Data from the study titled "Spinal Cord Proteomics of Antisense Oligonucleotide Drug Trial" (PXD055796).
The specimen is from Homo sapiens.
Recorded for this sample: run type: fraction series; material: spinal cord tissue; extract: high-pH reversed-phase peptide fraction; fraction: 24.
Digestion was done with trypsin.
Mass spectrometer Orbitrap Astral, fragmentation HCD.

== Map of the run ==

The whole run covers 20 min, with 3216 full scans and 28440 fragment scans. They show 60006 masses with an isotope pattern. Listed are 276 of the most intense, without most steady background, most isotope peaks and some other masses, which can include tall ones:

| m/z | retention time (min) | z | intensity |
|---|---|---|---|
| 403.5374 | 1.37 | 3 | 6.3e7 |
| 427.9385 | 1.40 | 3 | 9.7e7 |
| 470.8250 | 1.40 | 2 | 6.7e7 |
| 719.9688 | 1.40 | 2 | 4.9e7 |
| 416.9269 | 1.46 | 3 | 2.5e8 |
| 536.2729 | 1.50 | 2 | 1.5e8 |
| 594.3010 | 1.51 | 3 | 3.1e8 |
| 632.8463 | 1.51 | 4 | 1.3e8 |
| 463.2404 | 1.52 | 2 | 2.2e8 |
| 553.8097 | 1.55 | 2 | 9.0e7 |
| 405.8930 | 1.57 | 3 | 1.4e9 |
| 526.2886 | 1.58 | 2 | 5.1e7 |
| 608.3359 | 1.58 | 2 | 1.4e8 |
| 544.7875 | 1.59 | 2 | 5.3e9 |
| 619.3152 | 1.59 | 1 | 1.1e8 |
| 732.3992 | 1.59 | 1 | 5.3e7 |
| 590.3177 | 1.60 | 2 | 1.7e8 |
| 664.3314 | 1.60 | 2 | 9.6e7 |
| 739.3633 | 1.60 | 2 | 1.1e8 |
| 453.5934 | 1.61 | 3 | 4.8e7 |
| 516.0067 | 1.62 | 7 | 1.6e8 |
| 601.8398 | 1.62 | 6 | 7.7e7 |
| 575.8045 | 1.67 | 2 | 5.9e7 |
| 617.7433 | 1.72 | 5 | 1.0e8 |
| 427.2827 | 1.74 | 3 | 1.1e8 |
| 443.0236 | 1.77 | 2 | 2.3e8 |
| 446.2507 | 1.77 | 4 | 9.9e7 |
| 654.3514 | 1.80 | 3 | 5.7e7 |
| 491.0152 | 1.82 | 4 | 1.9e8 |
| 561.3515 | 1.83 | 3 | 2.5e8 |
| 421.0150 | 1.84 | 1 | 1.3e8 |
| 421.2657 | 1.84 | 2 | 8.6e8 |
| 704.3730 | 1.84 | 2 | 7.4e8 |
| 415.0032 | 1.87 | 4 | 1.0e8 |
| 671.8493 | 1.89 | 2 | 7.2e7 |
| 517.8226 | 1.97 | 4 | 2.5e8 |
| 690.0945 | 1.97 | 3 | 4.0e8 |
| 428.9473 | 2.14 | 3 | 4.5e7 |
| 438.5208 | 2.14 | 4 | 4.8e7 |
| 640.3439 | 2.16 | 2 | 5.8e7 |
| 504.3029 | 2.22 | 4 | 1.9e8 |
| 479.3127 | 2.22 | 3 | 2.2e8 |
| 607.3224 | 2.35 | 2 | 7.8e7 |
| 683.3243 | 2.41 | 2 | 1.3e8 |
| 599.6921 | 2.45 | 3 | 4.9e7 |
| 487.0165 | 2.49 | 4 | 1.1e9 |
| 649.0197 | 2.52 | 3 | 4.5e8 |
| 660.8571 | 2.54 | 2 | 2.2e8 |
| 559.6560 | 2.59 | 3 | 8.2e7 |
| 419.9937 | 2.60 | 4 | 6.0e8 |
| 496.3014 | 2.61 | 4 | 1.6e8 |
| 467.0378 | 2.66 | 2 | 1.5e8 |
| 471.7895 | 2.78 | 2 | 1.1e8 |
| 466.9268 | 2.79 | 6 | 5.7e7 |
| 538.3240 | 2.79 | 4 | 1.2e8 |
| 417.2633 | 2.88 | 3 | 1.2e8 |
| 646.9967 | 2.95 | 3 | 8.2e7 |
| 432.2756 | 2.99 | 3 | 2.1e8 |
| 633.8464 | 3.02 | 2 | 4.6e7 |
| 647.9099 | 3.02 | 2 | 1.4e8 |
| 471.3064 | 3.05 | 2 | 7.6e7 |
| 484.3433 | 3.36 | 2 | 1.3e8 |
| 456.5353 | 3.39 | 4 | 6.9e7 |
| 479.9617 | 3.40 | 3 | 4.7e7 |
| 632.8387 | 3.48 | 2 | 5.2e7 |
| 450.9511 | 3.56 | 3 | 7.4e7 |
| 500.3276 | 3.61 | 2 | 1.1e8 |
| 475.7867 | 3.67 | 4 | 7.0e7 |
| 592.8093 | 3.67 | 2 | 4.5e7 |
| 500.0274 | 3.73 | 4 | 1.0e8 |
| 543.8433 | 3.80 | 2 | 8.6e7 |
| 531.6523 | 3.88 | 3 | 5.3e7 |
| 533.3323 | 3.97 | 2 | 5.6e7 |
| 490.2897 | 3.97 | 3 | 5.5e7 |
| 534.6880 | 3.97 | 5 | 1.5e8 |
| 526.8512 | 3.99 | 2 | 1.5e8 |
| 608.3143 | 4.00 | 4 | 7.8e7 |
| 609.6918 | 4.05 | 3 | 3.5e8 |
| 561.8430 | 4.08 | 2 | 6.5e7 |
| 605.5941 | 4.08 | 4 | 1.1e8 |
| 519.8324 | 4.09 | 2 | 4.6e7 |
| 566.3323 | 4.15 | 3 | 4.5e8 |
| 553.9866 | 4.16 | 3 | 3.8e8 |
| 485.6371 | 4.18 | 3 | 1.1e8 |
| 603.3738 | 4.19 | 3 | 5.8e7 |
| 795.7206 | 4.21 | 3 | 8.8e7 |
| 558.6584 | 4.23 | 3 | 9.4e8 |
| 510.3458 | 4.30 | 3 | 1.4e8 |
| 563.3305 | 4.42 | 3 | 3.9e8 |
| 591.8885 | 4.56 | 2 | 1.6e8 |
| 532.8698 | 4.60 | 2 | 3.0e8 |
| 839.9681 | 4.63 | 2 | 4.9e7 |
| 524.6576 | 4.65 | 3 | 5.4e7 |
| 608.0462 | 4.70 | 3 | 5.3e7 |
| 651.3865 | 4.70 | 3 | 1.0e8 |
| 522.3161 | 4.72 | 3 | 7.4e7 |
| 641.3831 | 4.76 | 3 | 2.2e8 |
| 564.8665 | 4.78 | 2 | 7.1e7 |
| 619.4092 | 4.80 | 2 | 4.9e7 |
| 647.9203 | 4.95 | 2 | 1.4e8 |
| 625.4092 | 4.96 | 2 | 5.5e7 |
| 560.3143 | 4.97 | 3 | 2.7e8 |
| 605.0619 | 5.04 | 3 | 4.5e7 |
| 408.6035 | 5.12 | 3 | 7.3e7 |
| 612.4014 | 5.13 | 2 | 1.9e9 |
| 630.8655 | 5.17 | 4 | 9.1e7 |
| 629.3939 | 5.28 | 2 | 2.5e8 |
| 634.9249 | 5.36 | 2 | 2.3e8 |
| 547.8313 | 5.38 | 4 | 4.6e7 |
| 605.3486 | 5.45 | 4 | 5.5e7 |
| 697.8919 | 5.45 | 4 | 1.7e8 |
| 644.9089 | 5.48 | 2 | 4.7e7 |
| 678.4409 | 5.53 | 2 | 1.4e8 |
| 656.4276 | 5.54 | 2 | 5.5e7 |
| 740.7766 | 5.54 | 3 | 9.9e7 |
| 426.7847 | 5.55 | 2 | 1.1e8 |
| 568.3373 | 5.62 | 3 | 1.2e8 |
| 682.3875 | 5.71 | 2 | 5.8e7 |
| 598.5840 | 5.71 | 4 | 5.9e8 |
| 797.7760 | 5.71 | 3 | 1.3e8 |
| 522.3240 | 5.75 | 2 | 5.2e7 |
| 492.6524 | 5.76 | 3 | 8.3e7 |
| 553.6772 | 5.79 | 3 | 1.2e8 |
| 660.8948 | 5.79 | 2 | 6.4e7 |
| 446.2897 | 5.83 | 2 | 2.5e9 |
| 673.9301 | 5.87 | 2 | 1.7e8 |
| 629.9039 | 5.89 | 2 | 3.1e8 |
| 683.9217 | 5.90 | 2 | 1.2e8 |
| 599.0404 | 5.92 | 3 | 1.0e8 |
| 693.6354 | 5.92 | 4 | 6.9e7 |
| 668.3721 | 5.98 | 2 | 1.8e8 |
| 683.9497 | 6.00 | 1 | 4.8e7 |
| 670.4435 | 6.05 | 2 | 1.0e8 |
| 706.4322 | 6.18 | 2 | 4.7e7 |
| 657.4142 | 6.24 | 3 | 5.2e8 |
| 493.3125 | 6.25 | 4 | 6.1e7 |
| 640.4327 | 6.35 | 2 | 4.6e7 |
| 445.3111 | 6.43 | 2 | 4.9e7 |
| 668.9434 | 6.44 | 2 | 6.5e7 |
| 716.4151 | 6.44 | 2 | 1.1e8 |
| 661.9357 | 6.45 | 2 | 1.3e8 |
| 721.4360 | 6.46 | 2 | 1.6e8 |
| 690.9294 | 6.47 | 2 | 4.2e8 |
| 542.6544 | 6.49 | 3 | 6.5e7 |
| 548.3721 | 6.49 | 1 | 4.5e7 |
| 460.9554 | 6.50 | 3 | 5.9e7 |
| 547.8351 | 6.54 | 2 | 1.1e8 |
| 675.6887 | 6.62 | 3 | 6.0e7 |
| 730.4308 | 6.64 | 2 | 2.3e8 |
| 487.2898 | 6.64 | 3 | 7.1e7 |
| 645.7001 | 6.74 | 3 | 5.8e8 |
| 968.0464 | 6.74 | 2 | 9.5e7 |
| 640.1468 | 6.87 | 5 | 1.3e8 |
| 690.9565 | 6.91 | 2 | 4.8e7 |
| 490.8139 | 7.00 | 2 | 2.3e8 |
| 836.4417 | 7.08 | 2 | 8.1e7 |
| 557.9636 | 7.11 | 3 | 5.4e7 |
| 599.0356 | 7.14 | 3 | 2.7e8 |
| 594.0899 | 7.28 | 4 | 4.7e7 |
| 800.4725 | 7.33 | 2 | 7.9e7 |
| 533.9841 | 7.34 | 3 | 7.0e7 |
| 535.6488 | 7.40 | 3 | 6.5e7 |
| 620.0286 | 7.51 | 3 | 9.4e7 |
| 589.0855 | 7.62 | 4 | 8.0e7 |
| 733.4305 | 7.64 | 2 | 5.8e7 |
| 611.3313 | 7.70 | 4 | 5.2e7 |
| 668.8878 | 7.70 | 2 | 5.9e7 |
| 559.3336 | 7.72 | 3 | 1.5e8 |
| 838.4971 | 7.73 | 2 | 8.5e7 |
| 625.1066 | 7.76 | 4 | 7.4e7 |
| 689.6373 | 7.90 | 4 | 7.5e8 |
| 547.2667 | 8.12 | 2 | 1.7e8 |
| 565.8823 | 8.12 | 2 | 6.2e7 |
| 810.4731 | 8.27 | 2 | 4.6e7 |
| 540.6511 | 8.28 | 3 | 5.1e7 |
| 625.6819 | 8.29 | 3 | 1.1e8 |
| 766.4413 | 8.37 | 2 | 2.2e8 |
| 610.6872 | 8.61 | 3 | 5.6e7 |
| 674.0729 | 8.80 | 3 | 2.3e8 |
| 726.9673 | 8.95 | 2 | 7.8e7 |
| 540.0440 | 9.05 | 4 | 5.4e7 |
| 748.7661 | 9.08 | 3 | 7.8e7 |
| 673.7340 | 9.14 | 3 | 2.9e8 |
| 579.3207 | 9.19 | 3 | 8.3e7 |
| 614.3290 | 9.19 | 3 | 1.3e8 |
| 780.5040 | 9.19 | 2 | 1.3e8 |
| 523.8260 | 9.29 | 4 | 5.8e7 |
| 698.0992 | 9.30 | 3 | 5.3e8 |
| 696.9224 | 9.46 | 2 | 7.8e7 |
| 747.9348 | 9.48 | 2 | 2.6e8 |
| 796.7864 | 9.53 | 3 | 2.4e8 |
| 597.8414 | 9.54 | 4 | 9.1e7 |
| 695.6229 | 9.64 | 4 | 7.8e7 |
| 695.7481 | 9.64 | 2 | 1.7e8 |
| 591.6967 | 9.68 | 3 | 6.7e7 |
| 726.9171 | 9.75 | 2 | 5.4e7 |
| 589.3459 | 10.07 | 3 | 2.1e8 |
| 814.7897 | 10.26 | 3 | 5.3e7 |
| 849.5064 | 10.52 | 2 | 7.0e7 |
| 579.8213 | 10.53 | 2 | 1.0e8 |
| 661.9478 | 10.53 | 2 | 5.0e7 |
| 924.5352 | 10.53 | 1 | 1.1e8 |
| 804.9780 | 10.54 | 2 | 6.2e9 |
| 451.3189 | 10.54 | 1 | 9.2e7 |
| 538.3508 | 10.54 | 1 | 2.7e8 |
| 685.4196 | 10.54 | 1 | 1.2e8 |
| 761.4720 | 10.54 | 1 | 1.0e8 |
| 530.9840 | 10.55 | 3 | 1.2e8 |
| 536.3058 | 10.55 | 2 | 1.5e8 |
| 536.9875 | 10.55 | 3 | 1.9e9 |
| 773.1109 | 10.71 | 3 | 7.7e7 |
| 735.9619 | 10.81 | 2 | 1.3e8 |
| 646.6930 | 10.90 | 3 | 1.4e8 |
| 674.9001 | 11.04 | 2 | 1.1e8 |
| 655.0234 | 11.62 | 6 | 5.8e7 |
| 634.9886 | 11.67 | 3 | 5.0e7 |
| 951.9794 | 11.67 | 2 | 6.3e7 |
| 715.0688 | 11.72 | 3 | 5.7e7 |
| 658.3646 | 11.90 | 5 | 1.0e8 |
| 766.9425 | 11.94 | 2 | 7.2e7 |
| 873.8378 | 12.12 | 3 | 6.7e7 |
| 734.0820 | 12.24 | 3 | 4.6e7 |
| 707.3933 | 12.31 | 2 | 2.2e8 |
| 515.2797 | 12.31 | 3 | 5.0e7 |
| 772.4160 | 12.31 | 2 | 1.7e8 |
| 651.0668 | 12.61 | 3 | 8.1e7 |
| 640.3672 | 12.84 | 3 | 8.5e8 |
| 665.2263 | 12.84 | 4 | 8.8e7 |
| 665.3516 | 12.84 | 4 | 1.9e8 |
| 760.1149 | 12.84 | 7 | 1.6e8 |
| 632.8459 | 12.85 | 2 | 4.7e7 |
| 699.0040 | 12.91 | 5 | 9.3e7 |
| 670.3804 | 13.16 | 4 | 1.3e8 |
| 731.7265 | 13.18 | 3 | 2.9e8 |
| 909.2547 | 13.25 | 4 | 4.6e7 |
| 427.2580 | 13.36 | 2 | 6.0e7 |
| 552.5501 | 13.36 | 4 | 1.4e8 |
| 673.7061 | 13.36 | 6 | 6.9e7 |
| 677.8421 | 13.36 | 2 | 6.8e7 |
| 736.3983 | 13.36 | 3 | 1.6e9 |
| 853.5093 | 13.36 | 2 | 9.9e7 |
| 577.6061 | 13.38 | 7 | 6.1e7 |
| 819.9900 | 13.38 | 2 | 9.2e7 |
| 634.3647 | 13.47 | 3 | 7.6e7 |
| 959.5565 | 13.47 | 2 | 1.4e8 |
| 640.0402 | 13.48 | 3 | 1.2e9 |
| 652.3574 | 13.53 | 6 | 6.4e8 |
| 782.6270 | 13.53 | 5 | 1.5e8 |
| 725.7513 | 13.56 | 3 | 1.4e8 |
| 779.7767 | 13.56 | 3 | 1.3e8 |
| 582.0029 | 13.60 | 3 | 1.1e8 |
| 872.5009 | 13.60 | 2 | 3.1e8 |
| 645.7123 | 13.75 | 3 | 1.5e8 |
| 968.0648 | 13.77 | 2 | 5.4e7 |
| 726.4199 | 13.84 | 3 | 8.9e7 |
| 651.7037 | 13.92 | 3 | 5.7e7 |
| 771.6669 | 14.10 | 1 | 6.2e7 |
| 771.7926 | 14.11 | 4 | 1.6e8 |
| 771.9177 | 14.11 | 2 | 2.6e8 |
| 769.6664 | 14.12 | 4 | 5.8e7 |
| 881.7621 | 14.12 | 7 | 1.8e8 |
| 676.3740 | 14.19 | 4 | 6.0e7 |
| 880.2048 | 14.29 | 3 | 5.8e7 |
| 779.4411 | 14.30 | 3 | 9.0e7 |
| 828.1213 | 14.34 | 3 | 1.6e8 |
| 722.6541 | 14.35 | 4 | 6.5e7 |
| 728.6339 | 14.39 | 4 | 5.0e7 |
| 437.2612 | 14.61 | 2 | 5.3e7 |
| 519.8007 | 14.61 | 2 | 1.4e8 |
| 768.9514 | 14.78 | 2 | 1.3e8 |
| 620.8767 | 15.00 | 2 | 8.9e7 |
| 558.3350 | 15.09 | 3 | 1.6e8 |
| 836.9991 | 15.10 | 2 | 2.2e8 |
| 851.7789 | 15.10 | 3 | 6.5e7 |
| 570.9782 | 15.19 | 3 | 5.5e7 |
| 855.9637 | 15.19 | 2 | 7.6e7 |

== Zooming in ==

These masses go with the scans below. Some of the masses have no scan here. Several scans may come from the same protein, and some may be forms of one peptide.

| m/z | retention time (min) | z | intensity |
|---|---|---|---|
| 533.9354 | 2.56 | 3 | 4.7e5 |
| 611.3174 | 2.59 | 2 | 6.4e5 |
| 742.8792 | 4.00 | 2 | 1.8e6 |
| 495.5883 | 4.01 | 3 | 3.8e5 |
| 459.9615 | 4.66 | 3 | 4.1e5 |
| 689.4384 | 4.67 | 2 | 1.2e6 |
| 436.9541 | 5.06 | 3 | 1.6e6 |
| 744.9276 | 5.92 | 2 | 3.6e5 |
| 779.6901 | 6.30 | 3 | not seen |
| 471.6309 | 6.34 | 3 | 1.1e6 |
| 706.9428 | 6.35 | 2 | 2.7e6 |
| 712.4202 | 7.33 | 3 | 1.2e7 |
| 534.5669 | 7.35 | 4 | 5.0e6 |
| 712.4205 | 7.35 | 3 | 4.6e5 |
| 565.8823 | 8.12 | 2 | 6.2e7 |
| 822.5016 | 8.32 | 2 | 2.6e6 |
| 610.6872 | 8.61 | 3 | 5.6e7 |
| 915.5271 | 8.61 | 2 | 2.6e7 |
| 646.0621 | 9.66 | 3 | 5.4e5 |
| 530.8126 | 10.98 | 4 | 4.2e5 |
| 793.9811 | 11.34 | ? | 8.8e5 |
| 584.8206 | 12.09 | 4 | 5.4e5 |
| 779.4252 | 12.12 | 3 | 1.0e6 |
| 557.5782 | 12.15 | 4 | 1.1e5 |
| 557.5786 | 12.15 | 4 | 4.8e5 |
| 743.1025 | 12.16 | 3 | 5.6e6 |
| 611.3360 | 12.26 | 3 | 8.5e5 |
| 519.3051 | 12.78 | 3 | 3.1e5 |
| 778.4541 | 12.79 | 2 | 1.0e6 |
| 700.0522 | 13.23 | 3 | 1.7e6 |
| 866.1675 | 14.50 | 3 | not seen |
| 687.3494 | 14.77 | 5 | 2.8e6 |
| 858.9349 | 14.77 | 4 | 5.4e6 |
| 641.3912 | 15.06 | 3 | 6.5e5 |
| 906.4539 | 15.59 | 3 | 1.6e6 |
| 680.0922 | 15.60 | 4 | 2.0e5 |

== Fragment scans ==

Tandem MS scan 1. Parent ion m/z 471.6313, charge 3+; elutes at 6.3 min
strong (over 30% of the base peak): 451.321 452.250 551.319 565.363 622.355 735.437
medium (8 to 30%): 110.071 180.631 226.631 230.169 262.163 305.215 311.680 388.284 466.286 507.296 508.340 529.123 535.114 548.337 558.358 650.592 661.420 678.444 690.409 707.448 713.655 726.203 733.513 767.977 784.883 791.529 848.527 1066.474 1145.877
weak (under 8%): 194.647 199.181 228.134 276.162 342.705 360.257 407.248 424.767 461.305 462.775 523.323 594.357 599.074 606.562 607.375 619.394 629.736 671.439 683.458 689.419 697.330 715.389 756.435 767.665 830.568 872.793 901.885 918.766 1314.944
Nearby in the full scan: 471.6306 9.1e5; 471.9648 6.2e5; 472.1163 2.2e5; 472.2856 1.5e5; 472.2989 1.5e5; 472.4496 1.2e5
Sequences that fit:
#1 (tmtpro)-M(ox)VALLNK(tmtpro) (confident, 99%)
Protein: Catenin beta-1 (CTNNB1, P35222)
Explained peaks: 228.134 -> internal LN | 305.215 -> tag ion | 451.321 -> y1 | 452.250 -> b1 | 523.323 -> a2 | 548.337 -> y2-NH3 | 551.319 -> b2 | 558.358 -> b3-CH4SO | 565.363 -> y2 | 594.357 -> a3 | 622.355 -> b3 | 661.420 -> y3-NH3 | 671.439 -> b4-CH4SO | 678.444 -> y3 | 707.448 -> a4 | 735.437 -> b4 | 791.529 -> y4 | 848.527 -> b5

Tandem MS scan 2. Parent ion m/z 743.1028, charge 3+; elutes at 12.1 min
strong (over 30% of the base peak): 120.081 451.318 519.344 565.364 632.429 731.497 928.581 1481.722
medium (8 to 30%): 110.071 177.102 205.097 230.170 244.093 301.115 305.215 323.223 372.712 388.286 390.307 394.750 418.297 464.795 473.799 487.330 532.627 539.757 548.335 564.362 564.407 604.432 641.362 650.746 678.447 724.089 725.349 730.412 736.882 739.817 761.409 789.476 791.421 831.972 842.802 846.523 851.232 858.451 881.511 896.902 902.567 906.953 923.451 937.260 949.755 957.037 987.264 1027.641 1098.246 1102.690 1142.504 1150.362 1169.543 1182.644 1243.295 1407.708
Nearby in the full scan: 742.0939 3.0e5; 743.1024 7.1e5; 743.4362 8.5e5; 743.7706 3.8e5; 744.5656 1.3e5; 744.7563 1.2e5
Sequences that fit:
#1 (tmtpro)-LTIVNTVGFGDQINK(tmtpro) (confident, 99%)
Protein: Septin-10 (SEPTIN10, Q9P0V9)
Explained peaks: 120.081 -> imm. F | 177.102 -> internal GF-CO | 205.097 -> internal GF | 244.093 -> internal DQ | 301.115 -> internal GDQ | 305.215 -> tag ion | 390.307 -> a1 | 418.297 -> b1 | 451.318 -> y1 | 519.344 -> b2 | 532.627 -> y12³⁺ | 548.335 -> y2-NH3 | 565.364 -> y2 | 604.432 -> a3 | 632.429 -> b3 | 641.362 -> y9²⁺ | 678.447 -> y3 | 731.497 -> b4 | 789.476 -> y4-NH3 | 928.581 -> b6-H2O | 1027.641 -> b7-H2O | 1102.690 -> b8 | 1182.644 -> y8

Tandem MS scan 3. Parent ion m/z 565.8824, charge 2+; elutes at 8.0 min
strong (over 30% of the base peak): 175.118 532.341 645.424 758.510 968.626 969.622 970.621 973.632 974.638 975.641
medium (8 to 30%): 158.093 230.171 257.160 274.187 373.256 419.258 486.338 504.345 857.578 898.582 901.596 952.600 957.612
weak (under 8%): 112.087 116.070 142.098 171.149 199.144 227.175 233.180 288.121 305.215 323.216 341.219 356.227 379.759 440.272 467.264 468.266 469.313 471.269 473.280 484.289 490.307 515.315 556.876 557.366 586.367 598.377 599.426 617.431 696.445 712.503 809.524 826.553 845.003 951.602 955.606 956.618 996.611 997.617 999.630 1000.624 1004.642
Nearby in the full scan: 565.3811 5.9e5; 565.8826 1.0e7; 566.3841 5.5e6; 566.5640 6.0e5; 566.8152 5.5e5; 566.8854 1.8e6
Sequences that fit:
#1 (tmtpro)-NLILVVR (confident, 99%)
Protein: Clathrin heavy chain 1 (CLTC, Q00610)
Explained peaks: 112.087 -> imm. R-NH3 | 158.093 -> y1-NH3 | 175.118 -> y1 | 257.160 -> y2-NH3 | 274.187 -> y2 | 305.215 -> tag ion | 356.227 -> y3-NH3 | 373.256 -> y3 | 419.258 -> b1 | 469.313 -> y4-NH3 | 486.338 -> y4 | 504.345 -> a2 | 515.315 -> b2-NH3 | 532.341 -> b2 | 556.876 -> p-H2O²⁺ | 557.366 -> p-NH3²⁺ | 599.426 -> y5 | 617.431 -> a3 | 645.424 -> b3 | 712.503 -> y6 | 758.510 -> b4 | 857.578 -> b5

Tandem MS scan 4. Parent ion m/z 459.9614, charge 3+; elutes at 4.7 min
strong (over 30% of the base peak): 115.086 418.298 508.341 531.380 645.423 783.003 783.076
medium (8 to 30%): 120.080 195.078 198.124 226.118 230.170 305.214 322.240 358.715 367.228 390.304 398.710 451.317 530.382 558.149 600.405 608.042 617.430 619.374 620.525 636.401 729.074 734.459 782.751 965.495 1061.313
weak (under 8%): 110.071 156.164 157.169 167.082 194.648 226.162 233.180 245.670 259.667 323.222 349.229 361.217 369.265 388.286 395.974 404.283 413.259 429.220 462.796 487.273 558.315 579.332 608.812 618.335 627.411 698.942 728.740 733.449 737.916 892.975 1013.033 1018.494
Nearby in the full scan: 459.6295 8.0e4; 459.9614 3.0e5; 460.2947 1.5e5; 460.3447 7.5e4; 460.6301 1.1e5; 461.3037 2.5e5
Sequences that fit:
#1 (tmtpro)-LINPQGK(tmtpro) (confident, 99%)
Protein: Methyl-CpG-binding protein 2 (MECP2, P51608)
Explained peaks: 198.124 -> internal PQ-CO | 226.118 -> internal PQ | 226.162 -> y1²⁺ | 305.214 -> tag ion | 358.715 -> y4-NH3²⁺ | 367.228 -> y4²⁺ | 390.304 -> a1 | 418.298 -> b1 | 451.317 -> y1 | 508.341 -> y2 | 531.380 -> b2 | 617.430 -> a3 | 619.374 -> y3-NH3 | 627.411 -> b3-H2O | 636.401 -> y3 | 645.423 -> b3 | 733.449 -> y4

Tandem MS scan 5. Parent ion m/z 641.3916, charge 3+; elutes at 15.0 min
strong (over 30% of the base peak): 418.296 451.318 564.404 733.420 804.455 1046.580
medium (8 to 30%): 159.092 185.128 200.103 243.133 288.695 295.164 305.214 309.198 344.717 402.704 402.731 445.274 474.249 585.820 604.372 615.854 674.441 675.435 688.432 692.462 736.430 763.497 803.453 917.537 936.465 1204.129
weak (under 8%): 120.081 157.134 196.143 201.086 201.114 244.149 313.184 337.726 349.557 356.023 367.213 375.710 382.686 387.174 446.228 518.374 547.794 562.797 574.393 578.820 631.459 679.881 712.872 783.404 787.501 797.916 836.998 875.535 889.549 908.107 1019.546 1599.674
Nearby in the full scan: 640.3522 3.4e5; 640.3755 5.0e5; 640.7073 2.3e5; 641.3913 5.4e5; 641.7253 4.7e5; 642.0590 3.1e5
Sequences that fit:
#1 (tmtpro)-LWEALEIAQLK(tmtpro) (confident, 99%)
Protein: ATP-binding cassette sub-family C member 8 (ABCC8, Q09428) (or a close relative)
Explained peaks: 157.134 -> internal AL-CO | 159.092 -> imm. W | 185.128 -> internal AL | 200.103 -> internal AQ | 201.086 -> internal EA | 243.133 -> internal LE | 305.214 -> tag ion | 313.184 -> internal IAQ | 418.296 -> b1 | 451.318 -> y1 | 564.404 -> y2 | 604.372 -> b2 | 675.435 -> y3-NH3 | 692.462 -> y3 | 733.420 -> b3 | 763.497 -> y4 | 804.455 -> b4 | 889.549 -> a5 | 917.537 -> b5 | 1046.580 -> b6

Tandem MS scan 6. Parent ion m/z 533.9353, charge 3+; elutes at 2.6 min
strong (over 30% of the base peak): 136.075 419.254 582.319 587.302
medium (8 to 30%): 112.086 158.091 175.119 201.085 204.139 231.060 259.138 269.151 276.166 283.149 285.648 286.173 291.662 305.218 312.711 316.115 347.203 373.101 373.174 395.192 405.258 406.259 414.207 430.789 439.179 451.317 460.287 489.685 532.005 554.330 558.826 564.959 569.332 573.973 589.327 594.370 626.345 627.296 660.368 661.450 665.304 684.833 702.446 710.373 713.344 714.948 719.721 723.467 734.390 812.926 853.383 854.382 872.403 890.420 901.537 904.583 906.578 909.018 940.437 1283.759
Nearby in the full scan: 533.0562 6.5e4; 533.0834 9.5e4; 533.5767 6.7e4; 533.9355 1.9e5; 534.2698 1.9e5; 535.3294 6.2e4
Sequences that fit:
#1 (tmtpro)-NYQDDAELATR (confident, 99%)
Protein: Catenin beta-1 (CTNNB1, P35222) (or a close relative)
Explained peaks: 112.086 -> imm. R-NH3 | 136.075 -> imm. Y | 158.091 -> y1-NH3 | 175.119 -> y1 | 201.085 -> internal AE | 231.060 -> internal DD | 259.138 -> y2-NH3 | 276.166 -> y2 | 316.115 -> internal DAE | 347.203 -> y3 | 419.254 -> b1 | 460.287 -> y4 | 554.330 -> a2 | 582.319 -> b2 | 589.327 -> y5 | 660.368 -> y6 | 710.373 -> b3 | 872.403 -> y8-H2O | 890.420 -> y8 | 940.437 -> b5

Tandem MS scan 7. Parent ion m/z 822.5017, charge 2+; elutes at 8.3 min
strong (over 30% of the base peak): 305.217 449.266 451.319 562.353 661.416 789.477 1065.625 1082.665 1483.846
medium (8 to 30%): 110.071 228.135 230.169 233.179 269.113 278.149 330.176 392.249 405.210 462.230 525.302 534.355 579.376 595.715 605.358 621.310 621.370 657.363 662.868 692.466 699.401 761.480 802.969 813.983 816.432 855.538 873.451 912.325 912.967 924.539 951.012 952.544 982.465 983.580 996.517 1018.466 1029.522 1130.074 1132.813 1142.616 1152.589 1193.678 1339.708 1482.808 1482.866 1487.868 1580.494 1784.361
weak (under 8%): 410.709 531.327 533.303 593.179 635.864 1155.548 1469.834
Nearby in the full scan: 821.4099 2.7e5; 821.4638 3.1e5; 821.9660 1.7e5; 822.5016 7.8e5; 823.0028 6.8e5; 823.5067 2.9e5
Sequences that fit:
#1 (tmtpro)-SGIVQYLQK(tmtpro) (confident, 99%)
Protein: Endoplasmic reticulum aminopeptidase 1 (ERAP1, Q9NZ08)
Explained peaks: 228.135 -> internal VQ | 305.217 -> tag ion | 392.249 -> b1 | 405.210 -> internal QYL | 449.266 -> b2 | 451.319 -> y1 | 534.355 -> a3 | 562.353 -> b3 | 579.376 -> y2 | 661.416 -> b4 | 692.466 -> y3 | 761.480 -> a5 | 789.477 -> b5 | 813.983 -> p-NH3²⁺ | 855.538 -> y4 | 924.539 -> a6 | 952.544 -> b6 | 983.580 -> y5 | 1065.625 -> b7 | 1082.665 -> y6 | 1193.678 -> b8

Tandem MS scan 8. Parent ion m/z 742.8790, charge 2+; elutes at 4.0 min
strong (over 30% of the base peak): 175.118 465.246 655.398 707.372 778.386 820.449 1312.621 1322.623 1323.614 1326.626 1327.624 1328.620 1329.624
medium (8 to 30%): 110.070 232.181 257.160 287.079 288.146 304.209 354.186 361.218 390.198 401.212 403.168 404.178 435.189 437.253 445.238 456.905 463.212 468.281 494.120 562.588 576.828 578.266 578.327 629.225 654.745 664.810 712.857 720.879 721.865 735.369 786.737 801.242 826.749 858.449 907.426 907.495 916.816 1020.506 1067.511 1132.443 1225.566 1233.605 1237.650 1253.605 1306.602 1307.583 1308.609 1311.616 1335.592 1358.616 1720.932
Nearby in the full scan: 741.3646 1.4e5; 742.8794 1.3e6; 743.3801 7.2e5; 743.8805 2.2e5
Sequences that fit:
#1 (tmtpro)-C(cam)IELSC(cam)GSVR (confident, 99%)
Protein: Sodium/potassium-transporting ATPase subunit alpha-2 (ATP1A2, P50993)
Explained peaks: 175.118 -> y1 | 257.160 -> y2-NH3 | 361.218 -> y3 | 401.212 -> y4-NH3 | 437.253 -> a1 | 465.246 -> b1 | 578.266 -> y5 | 578.327 -> b2 | 707.372 -> b3 | 778.386 -> y7 | 820.449 -> b4 | 907.426 -> y8 | 907.495 -> b5 | 1020.506 -> y9 | 1067.511 -> b6

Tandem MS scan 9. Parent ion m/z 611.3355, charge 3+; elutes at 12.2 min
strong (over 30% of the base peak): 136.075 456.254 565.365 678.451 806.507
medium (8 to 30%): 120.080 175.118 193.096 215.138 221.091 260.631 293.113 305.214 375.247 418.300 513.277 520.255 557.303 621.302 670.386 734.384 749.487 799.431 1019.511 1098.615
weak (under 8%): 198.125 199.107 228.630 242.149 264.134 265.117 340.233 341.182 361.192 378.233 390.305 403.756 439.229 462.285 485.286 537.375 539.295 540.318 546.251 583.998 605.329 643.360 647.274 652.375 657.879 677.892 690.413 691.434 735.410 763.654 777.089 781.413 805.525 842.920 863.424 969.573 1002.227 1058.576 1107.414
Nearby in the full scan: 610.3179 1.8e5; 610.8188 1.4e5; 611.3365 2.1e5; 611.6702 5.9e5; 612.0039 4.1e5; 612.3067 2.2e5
Sequences that fit:
#1 (tmtpro)-LFLAGYELTPTM(ox)R (confident, 99%)
Protein: Vacuolar protein sorting-associated protein 26B (VPS26B, Q4G0F5)
Explained peaks: 120.080 -> imm. F | 136.075 -> imm. Y | 175.118 -> y1 | 193.096 -> internal GY-CO | 199.107 -> internal TP | 215.138 -> internal LT | 221.091 -> internal GY | 228.630 -> y4-CH4SO²⁺ | 242.149 -> internal LAG | 260.631 -> y4²⁺ | 265.117 -> internal YE-CO | 293.113 -> internal YE | 305.214 -> tag ion | 390.305 -> a1 | 418.300 -> b1 | 456.254 -> y4-CH4SO | 520.255 -> y4 | 537.375 -> a2 | 557.303 -> y5-CH4SO | 565.365 -> b2 | 605.329 -> p-H2O³⁺ | 621.302 -> y5 | 670.386 -> y6-CH4SO | 678.451 -> b3 | 734.384 -> y6 | 749.487 -> b4 | 799.431 -> y7-CH4SO | 806.507 -> b5 | 863.424 -> y7 | 969.573 -> b6 | 1019.511 -> y9-CH4SO | 1098.615 -> b7

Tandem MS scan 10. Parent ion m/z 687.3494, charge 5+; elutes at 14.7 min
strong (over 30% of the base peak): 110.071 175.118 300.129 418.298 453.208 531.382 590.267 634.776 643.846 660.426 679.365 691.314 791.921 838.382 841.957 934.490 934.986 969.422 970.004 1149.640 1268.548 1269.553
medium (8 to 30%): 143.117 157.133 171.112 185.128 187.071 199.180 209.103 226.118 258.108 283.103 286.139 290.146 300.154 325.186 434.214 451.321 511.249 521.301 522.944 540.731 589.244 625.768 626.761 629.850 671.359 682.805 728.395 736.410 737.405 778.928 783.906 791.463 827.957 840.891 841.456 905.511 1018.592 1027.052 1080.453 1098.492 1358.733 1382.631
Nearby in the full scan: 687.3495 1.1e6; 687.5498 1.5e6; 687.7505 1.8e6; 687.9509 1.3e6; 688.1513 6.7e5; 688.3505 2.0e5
Sequences that fit:
#1 (tmtpro)-LLEMNLMHAPQVADAILGNQMFTHYDR (confident, 99%)
Protein: Clathrin heavy chain 1 (CLTC, Q00610)
Explained peaks: 110.071 -> imm. H | 143.117 -> internal VA-CO | 157.133 -> internal AI-CO | 171.112 -> internal VA | 175.118 -> y1 | 185.128 -> internal AI | 187.071 -> internal AD | 209.103 -> internal HA | 226.118 -> internal PQ | 258.108 -> internal ADA | 286.139 -> internal VAD | 290.146 -> y2 | 300.129 -> internal GNQ | 300.154 -> internal DAI | 325.186 -> internal PQV | 418.298 -> b1 | 434.214 -> internal HAPQ | 453.208 -> y3 | 511.249 -> internal PQVAD | 531.382 -> b2 | 540.731 -> y8-NH3²⁺ | 590.267 -> y4 | 625.768 -> y10-H2O²⁺ | 634.776 -> y10²⁺ | 643.846 -> b8²⁺ | 660.426 -> b3 | 679.365 -> b9²⁺ | 682.805 -> y11-NH3²⁺ | 691.314 -> y5 | 791.463 -> b4 | 791.921 -> b11²⁺ | 838.382 -> y6 | 840.891 -> y14²⁺ | 841.456 -> b12²⁺ | 905.511 -> b5 | 934.490 -> b14²⁺ | 934.986 -> b14²⁺ 13C | 969.422 -> y7 | 970.004 -> b15²⁺ | 1018.592 -> b6 | 1080.453 -> y8-NH3 | 1149.640 -> b7 | 1268.548 -> y10 | 1269.553 -> y10 13C

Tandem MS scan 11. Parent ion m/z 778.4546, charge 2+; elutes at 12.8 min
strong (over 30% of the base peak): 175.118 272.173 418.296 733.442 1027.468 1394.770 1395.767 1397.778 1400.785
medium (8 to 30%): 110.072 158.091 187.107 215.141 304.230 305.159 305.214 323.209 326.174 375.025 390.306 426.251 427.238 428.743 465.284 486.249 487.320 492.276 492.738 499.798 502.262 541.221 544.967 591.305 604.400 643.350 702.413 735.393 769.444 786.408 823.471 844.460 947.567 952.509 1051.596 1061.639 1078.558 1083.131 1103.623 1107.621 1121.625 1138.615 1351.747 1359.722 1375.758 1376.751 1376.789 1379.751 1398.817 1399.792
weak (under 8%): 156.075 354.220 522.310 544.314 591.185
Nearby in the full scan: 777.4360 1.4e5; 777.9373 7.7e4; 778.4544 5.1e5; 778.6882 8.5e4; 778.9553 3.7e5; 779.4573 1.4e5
Sequences that fit:
#1 (tmtpro)-LSVELTSSLFR (confident, 99%)
Protein: Catenin beta-1 (CTNNB1, P35222)
Explained peaks: 158.091 -> y1-NH3 | 175.118 -> y1 | 305.159 -> y2-NH3 | 305.214 -> tag ion | 390.306 -> a1 | 418.296 -> b1 | 487.320 -> b2-H2O | 522.310 -> y4 | 604.400 -> b3 | 733.442 -> b4 | 769.444 -> p-H2O²⁺ | 823.471 -> y7 | 947.567 -> b6 | 952.509 -> y8 | 1051.596 -> y9 | 1103.623 -> b8-H2O | 1121.625 -> b8 | 1138.615 -> y10

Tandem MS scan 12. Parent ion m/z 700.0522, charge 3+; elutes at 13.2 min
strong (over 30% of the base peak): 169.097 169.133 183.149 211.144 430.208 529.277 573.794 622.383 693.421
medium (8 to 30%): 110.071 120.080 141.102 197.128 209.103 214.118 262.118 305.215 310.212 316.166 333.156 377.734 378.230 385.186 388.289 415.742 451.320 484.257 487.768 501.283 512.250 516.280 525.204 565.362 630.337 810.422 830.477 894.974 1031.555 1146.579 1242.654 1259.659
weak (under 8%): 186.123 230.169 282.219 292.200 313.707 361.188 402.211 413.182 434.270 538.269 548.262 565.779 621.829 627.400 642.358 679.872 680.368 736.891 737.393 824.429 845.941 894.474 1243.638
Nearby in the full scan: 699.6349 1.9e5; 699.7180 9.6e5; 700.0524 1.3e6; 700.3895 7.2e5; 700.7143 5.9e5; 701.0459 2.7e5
Sequences that fit:
#1 (ac)-NISDVISFDILVSAMK(tmtpro) (unlikely, 25%)
Protein: Olfactory receptor 2AK2 (OR2AK2, Q8NG84), if the peptide is right
Explained peaks: 120.080 -> imm. F | 305.215 -> tag ion | 451.320 -> y1 | 1146.579 -> b10 | 1259.659 -> b11

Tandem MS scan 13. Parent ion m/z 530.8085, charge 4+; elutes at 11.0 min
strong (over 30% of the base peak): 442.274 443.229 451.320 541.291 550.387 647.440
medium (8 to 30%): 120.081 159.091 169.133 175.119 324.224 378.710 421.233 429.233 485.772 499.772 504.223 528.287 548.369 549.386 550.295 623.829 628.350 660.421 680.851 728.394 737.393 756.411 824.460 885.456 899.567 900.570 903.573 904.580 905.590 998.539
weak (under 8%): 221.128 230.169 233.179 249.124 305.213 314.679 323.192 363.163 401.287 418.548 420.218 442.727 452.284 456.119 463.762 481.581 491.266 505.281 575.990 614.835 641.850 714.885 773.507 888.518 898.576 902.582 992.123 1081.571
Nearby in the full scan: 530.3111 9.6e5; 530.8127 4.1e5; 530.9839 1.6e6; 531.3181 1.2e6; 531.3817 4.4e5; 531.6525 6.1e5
Sequences that fit:
#1 (tmtpro)-HWQEITFNLPVK(tmtpro) (confident, 99%)
Protein: Dolichyl pyrophosphate Man9GlcNAc2 alpha-1,3-glucosyltransferase (ALG6, Q9Y672)
Explained peaks: 120.081 -> imm. F | 159.091 -> imm. W | 221.128 -> internal TF-CO | 249.124 -> internal TF | 305.213 -> tag ion | 314.679 -> b2²⁺ | 324.224 -> y3²⁺ | 363.163 -> internal TFN | 378.710 -> b3²⁺ | 442.274 -> b1 | 443.229 -> b4²⁺ | 451.320 -> y1 | 499.772 -> b5²⁺ | 541.291 -> b6-H2O²⁺ | 550.295 -> b6²⁺ | 550.387 -> y2 | 623.829 -> b7²⁺ | 628.350 -> b2 | 647.440 -> y3 | 680.851 -> b8²⁺ | 728.394 -> b9-H2O²⁺ | 737.393 -> b9²⁺ | 756.411 -> b3 | 885.456 -> b4 | 998.539 -> b5 | 1081.571 -> b6-H2O

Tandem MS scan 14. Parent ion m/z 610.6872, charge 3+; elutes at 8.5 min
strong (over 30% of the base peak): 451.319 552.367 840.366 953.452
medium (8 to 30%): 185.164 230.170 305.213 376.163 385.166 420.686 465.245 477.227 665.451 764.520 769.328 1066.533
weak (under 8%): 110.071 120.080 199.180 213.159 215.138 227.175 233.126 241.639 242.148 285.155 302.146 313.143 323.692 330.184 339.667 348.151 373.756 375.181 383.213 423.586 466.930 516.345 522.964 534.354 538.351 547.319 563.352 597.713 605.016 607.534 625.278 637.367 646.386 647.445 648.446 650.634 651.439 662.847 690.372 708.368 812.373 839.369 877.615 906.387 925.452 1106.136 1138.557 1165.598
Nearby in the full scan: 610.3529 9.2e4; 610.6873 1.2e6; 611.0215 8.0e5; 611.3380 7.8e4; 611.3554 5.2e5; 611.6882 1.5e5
Sequences that fit:
#1 (tmtpro)-C(cam)C(cam)SGAIIVLTK(tmtpro) (confident, 99%)
Protein: Pyruvate kinase PKM (PKM, P14618)
Explained peaks: 185.164 -> internal IV-CO | 199.180 -> internal II-CO | 213.159 -> internal IV | 215.138 -> internal LT | 227.175 -> internal II | 242.148 -> internal GAI | 305.213 -> tag ion | 373.756 -> y4-H2O²⁺ | 451.319 -> y1 | 465.245 -> b1 | 534.354 -> y2-H2O | 552.367 -> y2 | 605.016 -> p-NH3³⁺ | 625.278 -> b2 | 647.445 -> y3-H2O | 665.451 -> y3 | 764.520 -> y4 | 769.328 -> b4 | 812.373 -> a5 | 840.366 -> b5 | 925.452 -> a6 | 953.452 -> b6 | 1066.533 -> b7 | 1165.598 -> b8

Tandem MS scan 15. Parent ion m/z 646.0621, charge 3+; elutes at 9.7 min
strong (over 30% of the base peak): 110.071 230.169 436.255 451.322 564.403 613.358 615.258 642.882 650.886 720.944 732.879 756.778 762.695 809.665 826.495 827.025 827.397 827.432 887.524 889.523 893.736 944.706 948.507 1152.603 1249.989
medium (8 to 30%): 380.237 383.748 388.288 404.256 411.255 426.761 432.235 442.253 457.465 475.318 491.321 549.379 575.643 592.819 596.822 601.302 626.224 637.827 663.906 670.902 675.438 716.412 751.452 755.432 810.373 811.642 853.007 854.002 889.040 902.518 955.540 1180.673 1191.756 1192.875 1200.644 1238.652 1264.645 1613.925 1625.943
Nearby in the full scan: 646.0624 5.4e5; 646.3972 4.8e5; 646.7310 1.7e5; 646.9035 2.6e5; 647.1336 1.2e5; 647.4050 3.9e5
Sequences that fit:
#1 (tmtpro)-MK(tmtpro)LEDFIK(tmtpro) (probable, 90%)
Protein: IQ motif and SEC7 domain-containing protein 1 (IQSEC1, Q6DN90)
Explained peaks: 436.255 -> b1 | 451.322 -> y1 | 491.321 -> b3²⁺ | 564.403 -> y2 | 613.358 -> b5²⁺ | 826.495 -> y4 | 955.540 -> y5

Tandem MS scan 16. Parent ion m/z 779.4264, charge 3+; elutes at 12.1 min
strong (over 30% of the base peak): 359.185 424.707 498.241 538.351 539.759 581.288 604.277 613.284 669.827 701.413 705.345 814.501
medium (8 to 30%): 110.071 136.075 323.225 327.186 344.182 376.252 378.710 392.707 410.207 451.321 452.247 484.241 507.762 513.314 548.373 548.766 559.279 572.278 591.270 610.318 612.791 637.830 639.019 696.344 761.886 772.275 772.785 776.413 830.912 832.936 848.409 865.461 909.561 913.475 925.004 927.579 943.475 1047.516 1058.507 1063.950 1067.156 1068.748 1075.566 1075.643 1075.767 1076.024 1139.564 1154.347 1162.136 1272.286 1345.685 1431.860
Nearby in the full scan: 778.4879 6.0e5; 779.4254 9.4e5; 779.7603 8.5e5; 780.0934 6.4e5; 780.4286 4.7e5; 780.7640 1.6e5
Sequences that fit:
#1 (tmtpro)-AHM(ox)GMFTELAILYSK(tmtpro) (probable, 90%)
#2 (tmtpro)-AHMGM(ox)FTELAILYSK(tmtpro) (unlikely, 10%)
Localization is not certain.
Protein: Clathrin heavy chain 1 (CLTC, Q00610) (or a close relative)
Explained peaks, assuming the first: 110.071 -> imm. H | 136.075 -> imm. Y | 344.182 -> internal TEL | 359.185 -> b4²⁺ | 376.252 -> b1 | 424.707 -> b5²⁺ | 451.321 -> y1 | 498.241 -> b6²⁺ | 513.314 -> b2 | 538.351 -> y2 | 539.759 -> b7-H2O²⁺ | 548.766 -> b7²⁺ | 604.277 -> b8-H2O²⁺ | 613.284 -> b8²⁺ | 669.827 -> b9²⁺ | 696.344 -> b10-H2O²⁺ | 701.413 -> y3 | 705.345 -> b10²⁺ | 761.886 -> b11²⁺ | 814.501 -> y4 | 848.409 -> b5 | 909.561 -> y5-H2O | 927.579 -> y5 | 943.475 -> b14²⁺ | 1345.685 -> b10-CH4SO

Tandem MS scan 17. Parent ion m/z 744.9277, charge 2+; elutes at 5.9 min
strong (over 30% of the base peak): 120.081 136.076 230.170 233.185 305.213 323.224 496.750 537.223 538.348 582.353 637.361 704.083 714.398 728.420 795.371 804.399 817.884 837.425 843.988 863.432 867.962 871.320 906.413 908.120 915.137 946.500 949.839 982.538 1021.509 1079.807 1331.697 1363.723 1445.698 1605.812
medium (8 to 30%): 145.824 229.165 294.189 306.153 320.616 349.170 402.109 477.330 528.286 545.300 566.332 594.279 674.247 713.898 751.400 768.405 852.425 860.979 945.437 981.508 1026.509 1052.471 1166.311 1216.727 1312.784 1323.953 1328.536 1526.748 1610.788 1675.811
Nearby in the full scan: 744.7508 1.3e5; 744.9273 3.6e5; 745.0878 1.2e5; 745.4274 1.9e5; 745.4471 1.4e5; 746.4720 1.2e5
Sequences that fit: no peptide assigned

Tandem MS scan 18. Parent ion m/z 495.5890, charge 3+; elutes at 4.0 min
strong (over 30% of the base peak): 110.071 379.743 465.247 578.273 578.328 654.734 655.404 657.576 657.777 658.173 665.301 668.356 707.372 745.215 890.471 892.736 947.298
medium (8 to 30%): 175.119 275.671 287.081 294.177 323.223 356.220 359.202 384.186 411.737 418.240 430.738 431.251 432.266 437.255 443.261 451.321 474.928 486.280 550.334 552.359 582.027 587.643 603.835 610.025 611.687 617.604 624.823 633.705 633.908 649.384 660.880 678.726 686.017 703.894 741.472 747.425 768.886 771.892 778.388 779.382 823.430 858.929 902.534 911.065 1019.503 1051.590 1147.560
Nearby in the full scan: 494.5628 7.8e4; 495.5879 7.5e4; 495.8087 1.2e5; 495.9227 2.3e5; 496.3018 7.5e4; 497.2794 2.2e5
The same neutral mass as scan 8, at another charge and at about the same time. Recurring here: scan 8's b1, b2, b3, y1, y5 and y7.
Sequences that fit:
#1 (tmtpro)-C(cam)IELSC(cam)GSVR (confident, 99%)
Protein: Sodium/potassium-transporting ATPase subunit alpha-2 (ATP1A2, P50993)
Explained peaks: 175.119 -> y1 | 356.220 -> internal IEL | 418.240 -> y4 | 437.255 -> a1 | 465.247 -> b1 | 550.334 -> a2 | 578.273 -> y5 | 578.328 -> b2 | 665.301 -> y6 | 707.372 -> b3 | 778.388 -> y7

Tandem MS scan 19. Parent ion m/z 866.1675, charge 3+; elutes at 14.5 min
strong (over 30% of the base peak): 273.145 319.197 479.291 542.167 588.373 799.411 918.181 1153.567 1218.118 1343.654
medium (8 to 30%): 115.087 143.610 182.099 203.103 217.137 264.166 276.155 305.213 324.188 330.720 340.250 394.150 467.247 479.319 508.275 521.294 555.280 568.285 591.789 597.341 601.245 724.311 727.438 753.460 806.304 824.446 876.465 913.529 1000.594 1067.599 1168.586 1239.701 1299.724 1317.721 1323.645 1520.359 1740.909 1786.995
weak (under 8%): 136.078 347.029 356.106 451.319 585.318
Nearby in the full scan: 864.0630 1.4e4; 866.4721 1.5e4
Sequences that fit: unknown

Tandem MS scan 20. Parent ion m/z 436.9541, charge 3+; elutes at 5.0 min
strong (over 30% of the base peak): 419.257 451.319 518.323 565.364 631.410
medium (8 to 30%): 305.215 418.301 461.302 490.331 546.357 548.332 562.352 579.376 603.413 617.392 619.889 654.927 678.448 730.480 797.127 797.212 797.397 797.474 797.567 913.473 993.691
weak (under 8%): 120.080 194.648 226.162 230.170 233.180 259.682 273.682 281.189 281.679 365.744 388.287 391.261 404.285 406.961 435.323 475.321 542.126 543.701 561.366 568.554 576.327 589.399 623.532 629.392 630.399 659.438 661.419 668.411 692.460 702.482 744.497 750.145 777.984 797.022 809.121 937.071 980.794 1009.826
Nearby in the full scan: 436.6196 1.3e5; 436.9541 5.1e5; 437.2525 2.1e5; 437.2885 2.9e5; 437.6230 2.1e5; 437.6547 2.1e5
Sequences that fit:
#1 (tmtpro)-VQVVAGK(tmtpro) (likely, 80%)
Protein: Kininogen-1 (KNG1, P01042), if the peptide is right
Explained peaks: 226.162 -> y1²⁺ | 281.679 -> y3-NH3²⁺ | 305.215 -> tag ion | 404.285 -> b1 | 451.319 -> y1 | 490.331 -> y2-H2O | 561.366 -> y3-H2O | 562.352 -> y3-NH3 | 579.376 -> y3 | 603.413 -> a3 | 631.410 -> b3 | 654.927 -> p²⁺ | 661.419 -> y4-NH3 | 678.448 -> y4 | 702.482 -> a4 | 730.480 -> b4

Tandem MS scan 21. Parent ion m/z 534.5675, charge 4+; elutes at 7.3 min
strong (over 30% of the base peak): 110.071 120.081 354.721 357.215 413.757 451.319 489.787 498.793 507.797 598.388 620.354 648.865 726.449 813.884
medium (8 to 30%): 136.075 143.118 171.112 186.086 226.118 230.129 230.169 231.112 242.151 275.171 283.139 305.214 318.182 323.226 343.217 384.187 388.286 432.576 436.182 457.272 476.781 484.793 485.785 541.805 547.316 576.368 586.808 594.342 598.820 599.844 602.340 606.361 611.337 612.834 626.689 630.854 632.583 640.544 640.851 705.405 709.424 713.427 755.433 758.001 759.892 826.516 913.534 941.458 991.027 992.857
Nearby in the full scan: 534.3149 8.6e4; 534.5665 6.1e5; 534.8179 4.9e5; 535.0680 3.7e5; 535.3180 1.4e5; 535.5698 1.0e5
Sequences that fit:
#1 (tmtpro)-VATHLSTPQGLQFK(tmtpro) (confident, 99%)
Protein: Tenascin-R (TNR, Q92752)
Explained peaks: 110.071 -> imm. H | 120.081 -> imm. F | 143.118 -> internal GL-CO | 171.112 -> internal GL | 186.086 -> internal QG | 226.118 -> internal PQ | 242.151 -> internal LQ | 283.139 -> internal PQG | 305.214 -> tag ion | 357.215 -> b4²⁺ | 384.187 -> internal TPQG | 413.757 -> b5²⁺ | 451.319 -> y1 | 457.272 -> b6²⁺ | 498.793 -> b7-H2O²⁺ | 507.797 -> b7²⁺ | 547.316 -> b8-H2O²⁺ | 576.368 -> b3 | 598.388 -> y2 | 620.354 -> b9²⁺ | 648.865 -> b10²⁺ | 705.405 -> b11²⁺ | 709.424 -> y3-NH3 | 713.427 -> b4 | 726.449 -> y3 | 826.516 -> b5 | 913.534 -> b6

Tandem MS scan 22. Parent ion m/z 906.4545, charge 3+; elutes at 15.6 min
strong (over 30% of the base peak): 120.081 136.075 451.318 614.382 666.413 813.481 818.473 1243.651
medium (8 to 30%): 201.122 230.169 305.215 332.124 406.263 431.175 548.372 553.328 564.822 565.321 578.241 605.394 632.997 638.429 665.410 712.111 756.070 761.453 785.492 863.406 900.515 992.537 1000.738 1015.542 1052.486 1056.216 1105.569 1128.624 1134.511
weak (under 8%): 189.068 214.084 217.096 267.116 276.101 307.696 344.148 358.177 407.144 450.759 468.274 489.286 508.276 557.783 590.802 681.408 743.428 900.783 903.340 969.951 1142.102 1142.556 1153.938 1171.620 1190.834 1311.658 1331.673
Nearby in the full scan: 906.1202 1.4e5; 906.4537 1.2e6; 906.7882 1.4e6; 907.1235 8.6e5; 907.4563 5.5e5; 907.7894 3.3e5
Sequences that fit:
#1 (tmtpro)-TFIFSDLDYMGMSSGFYK(tmtpro) (confident, 99%)
Protein: Tryptophan--tRNA ligase, cytoplasmic (WARS1, P23381)
Explained peaks: 120.081 -> imm. F | 136.075 -> imm. Y | 189.068 -> internal MG | 276.101 -> internal GMS | 305.215 -> tag ion | 307.696 -> y2²⁺ | 406.263 -> b1 | 407.144 -> internal MGMS | 431.175 -> internal SDLD | 451.318 -> y1 | 553.328 -> b2 | 590.802 -> y8²⁺ | 614.382 -> y2 | 666.413 -> b3 | 761.453 -> y3 | 785.492 -> a4 | 813.481 -> b4 | 818.473 -> y4 | 900.515 -> b5 | 900.783 -> p-NH3³⁺ | 992.537 -> y6 | 1015.542 -> b6 | 1105.569 -> y7-H2O | 1128.624 -> b7 | 1243.651 -> b8

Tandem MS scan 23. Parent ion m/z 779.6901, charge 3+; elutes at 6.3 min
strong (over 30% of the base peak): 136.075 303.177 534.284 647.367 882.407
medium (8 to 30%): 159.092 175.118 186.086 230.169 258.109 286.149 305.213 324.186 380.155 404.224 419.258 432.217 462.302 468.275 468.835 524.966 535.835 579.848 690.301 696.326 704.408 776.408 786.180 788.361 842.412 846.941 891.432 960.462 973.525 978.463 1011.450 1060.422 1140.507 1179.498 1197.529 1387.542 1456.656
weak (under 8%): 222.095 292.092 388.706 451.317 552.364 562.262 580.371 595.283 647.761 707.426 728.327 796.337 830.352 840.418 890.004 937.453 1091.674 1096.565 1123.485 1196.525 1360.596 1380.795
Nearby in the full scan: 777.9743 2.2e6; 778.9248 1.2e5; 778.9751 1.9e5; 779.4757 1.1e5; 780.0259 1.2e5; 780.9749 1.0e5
Sequences that fit:
#1 (tmtpro)-NDLEDSYGQEWTYEQR (confident, 99%)
Protein: Sodium/potassium-transporting ATPase subunit alpha-2 (ATP1A2, P50993)
Explained peaks: 136.075 -> imm. Y | 159.092 -> imm. W | 175.118 -> y1 | 186.086 -> internal GQ | 258.109 -> internal QE | 286.149 -> y2-NH3 | 303.177 -> y2 | 305.213 -> tag ion | 419.258 -> b1 | 432.217 -> y3 | 534.284 -> b2 | 595.283 -> y4 | 647.367 -> b3 | 696.326 -> y5 | 776.408 -> b4 | 882.407 -> y6 | 891.432 -> b5 | 960.462 -> b6-H2O | 978.463 -> b6 | 1011.450 -> y7 | 1179.498 -> y9-NH3 | 1196.525 -> y9

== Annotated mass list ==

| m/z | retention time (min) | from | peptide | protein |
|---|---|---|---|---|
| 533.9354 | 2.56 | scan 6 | (tmtpro)-NYQDDAELATR | CTNNB1 (or a close relative) |
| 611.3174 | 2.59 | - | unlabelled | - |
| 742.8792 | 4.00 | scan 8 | (tmtpro)-C(cam)IELSC(cam)GSVR | ATP1A2 |
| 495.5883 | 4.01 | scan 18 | (tmtpro)-C(cam)IELSC(cam)GSVR | ATP1A2 |
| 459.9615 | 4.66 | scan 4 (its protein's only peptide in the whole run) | (tmtpro)-LINPQGK(tmtpro) | MECP2 (rests on one peptide) |
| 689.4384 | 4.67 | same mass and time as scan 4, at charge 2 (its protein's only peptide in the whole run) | (tmtpro)-LINPQGK(tmtpro) | MECP2 (rests on one peptide) |
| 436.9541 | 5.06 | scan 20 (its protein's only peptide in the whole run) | (tmtpro)-VQVVAGK(tmtpro) (uncertain) | KNG1, if the peptide is right (rests on one peptide) |
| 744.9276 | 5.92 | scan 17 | unlabelled | - |
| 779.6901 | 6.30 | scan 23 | (tmtpro)-NDLEDSYGQEWTYEQR | ATP1A2 |
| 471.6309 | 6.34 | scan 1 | (tmtpro)-M(ox)VALLNK(tmtpro) | CTNNB1 |
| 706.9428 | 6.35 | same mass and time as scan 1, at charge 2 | (tmtpro)-M(ox)VALLNK(tmtpro) | CTNNB1 |
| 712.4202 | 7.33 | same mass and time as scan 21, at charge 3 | (tmtpro)-VATHLSTPQGLQFK(tmtpro) | TNR |
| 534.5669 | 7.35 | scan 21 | (tmtpro)-VATHLSTPQGLQFK(tmtpro) | TNR |
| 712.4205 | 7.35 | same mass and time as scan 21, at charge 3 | (tmtpro)-VATHLSTPQGLQFK(tmtpro) | TNR |
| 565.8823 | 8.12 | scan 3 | (tmtpro)-NLILVVR | CLTC |
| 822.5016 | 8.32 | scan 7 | (tmtpro)-SGIVQYLQK(tmtpro) | ERAP1 |
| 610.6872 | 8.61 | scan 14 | (tmtpro)-C(cam)C(cam)SGAIIVLTK(tmtpro) | PKM |
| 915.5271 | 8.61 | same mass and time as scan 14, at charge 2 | (tmtpro)-C(cam)C(cam)SGAIIVLTK(tmtpro) | PKM |
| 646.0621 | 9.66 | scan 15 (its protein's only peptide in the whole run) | (tmtpro)-MK(tmtpro)LEDFIK(tmtpro) | IQSEC1 (rests on one peptide) |
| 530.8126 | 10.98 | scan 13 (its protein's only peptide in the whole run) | (tmtpro)-HWQEITFNLPVK(tmtpro) | ALG6 (rests on one peptide) |
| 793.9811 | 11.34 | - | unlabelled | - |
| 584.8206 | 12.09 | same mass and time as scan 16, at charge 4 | (tmtpro)-AHM(ox)GMFTELAILYSK(tmtpro) (site uncertain) | CLTC (or a close relative) |
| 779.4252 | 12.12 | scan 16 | (tmtpro)-AHM(ox)GMFTELAILYSK(tmtpro) (site uncertain) | CLTC (or a close relative) |
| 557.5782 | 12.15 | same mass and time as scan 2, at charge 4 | (tmtpro)-LTIVNTVGFGDQINK(tmtpro) | SEPTIN10 |
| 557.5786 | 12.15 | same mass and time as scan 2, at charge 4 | (tmtpro)-LTIVNTVGFGDQINK(tmtpro) | SEPTIN10 |
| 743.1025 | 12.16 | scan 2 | (tmtpro)-LTIVNTVGFGDQINK(tmtpro) | SEPTIN10 |
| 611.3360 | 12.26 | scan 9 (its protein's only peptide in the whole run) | (tmtpro)-LFLAGYELTPTM(ox)R | VPS26B (rests on one peptide) |
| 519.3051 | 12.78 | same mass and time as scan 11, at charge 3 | (tmtpro)-LSVELTSSLFR | CTNNB1 |
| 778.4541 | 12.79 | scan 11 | (tmtpro)-LSVELTSSLFR | CTNNB1 |
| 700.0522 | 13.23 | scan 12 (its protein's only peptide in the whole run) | (ac)-NISDVISFDILVSAMK(tmtpro) (only a guess) | OR2AK2, if the peptide is right (rests on one peptide) |
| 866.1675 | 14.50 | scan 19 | unlabelled | - |
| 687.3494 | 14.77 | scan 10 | (tmtpro)-LLEMNLMHAPQVADAILGNQMFTHYDR | CLTC |
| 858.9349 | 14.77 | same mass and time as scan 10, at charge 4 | (tmtpro)-LLEMNLMHAPQVADAILGNQMFTHYDR | CLTC |
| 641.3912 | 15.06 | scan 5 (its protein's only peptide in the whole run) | (tmtpro)-LWEALEIAQLK(tmtpro) | ABCC8 (or a close relative) (rests on one peptide) |
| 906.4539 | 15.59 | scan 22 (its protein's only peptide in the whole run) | (tmtpro)-TFIFSDLDYMGMSSGFYK(tmtpro) | WARS1 (rests on one peptide) |
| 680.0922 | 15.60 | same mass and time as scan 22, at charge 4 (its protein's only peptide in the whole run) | (tmtpro)-TFIFSDLDYMGMSSGFYK(tmtpro) | WARS1 (rests on one peptide) |

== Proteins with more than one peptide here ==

- Scans 1, 6 and 11: 3 peptides of Catenin beta-1 (CTNNB1, P35222). These scans cover residues 141-151, 282-288 and 674-684 of its 781 residues. 1 of the peptides could also come from a close relative.
- Scans 3, 10 and 16: 3 peptides of Clathrin heavy chain 1 (CLTC, Q00610). These scans cover residues 584-610, 831-837 and 1312-1326 of its 1675 residues. 1 of the peptides could also come from a close relative.
- Scans 8, 18 and 23: 2 peptides of Sodium/potassium-transporting ATPase subunit alpha-2 (ATP1A2, P50993). These scans cover residues 457-466 and 893-908 of its 1020 residues.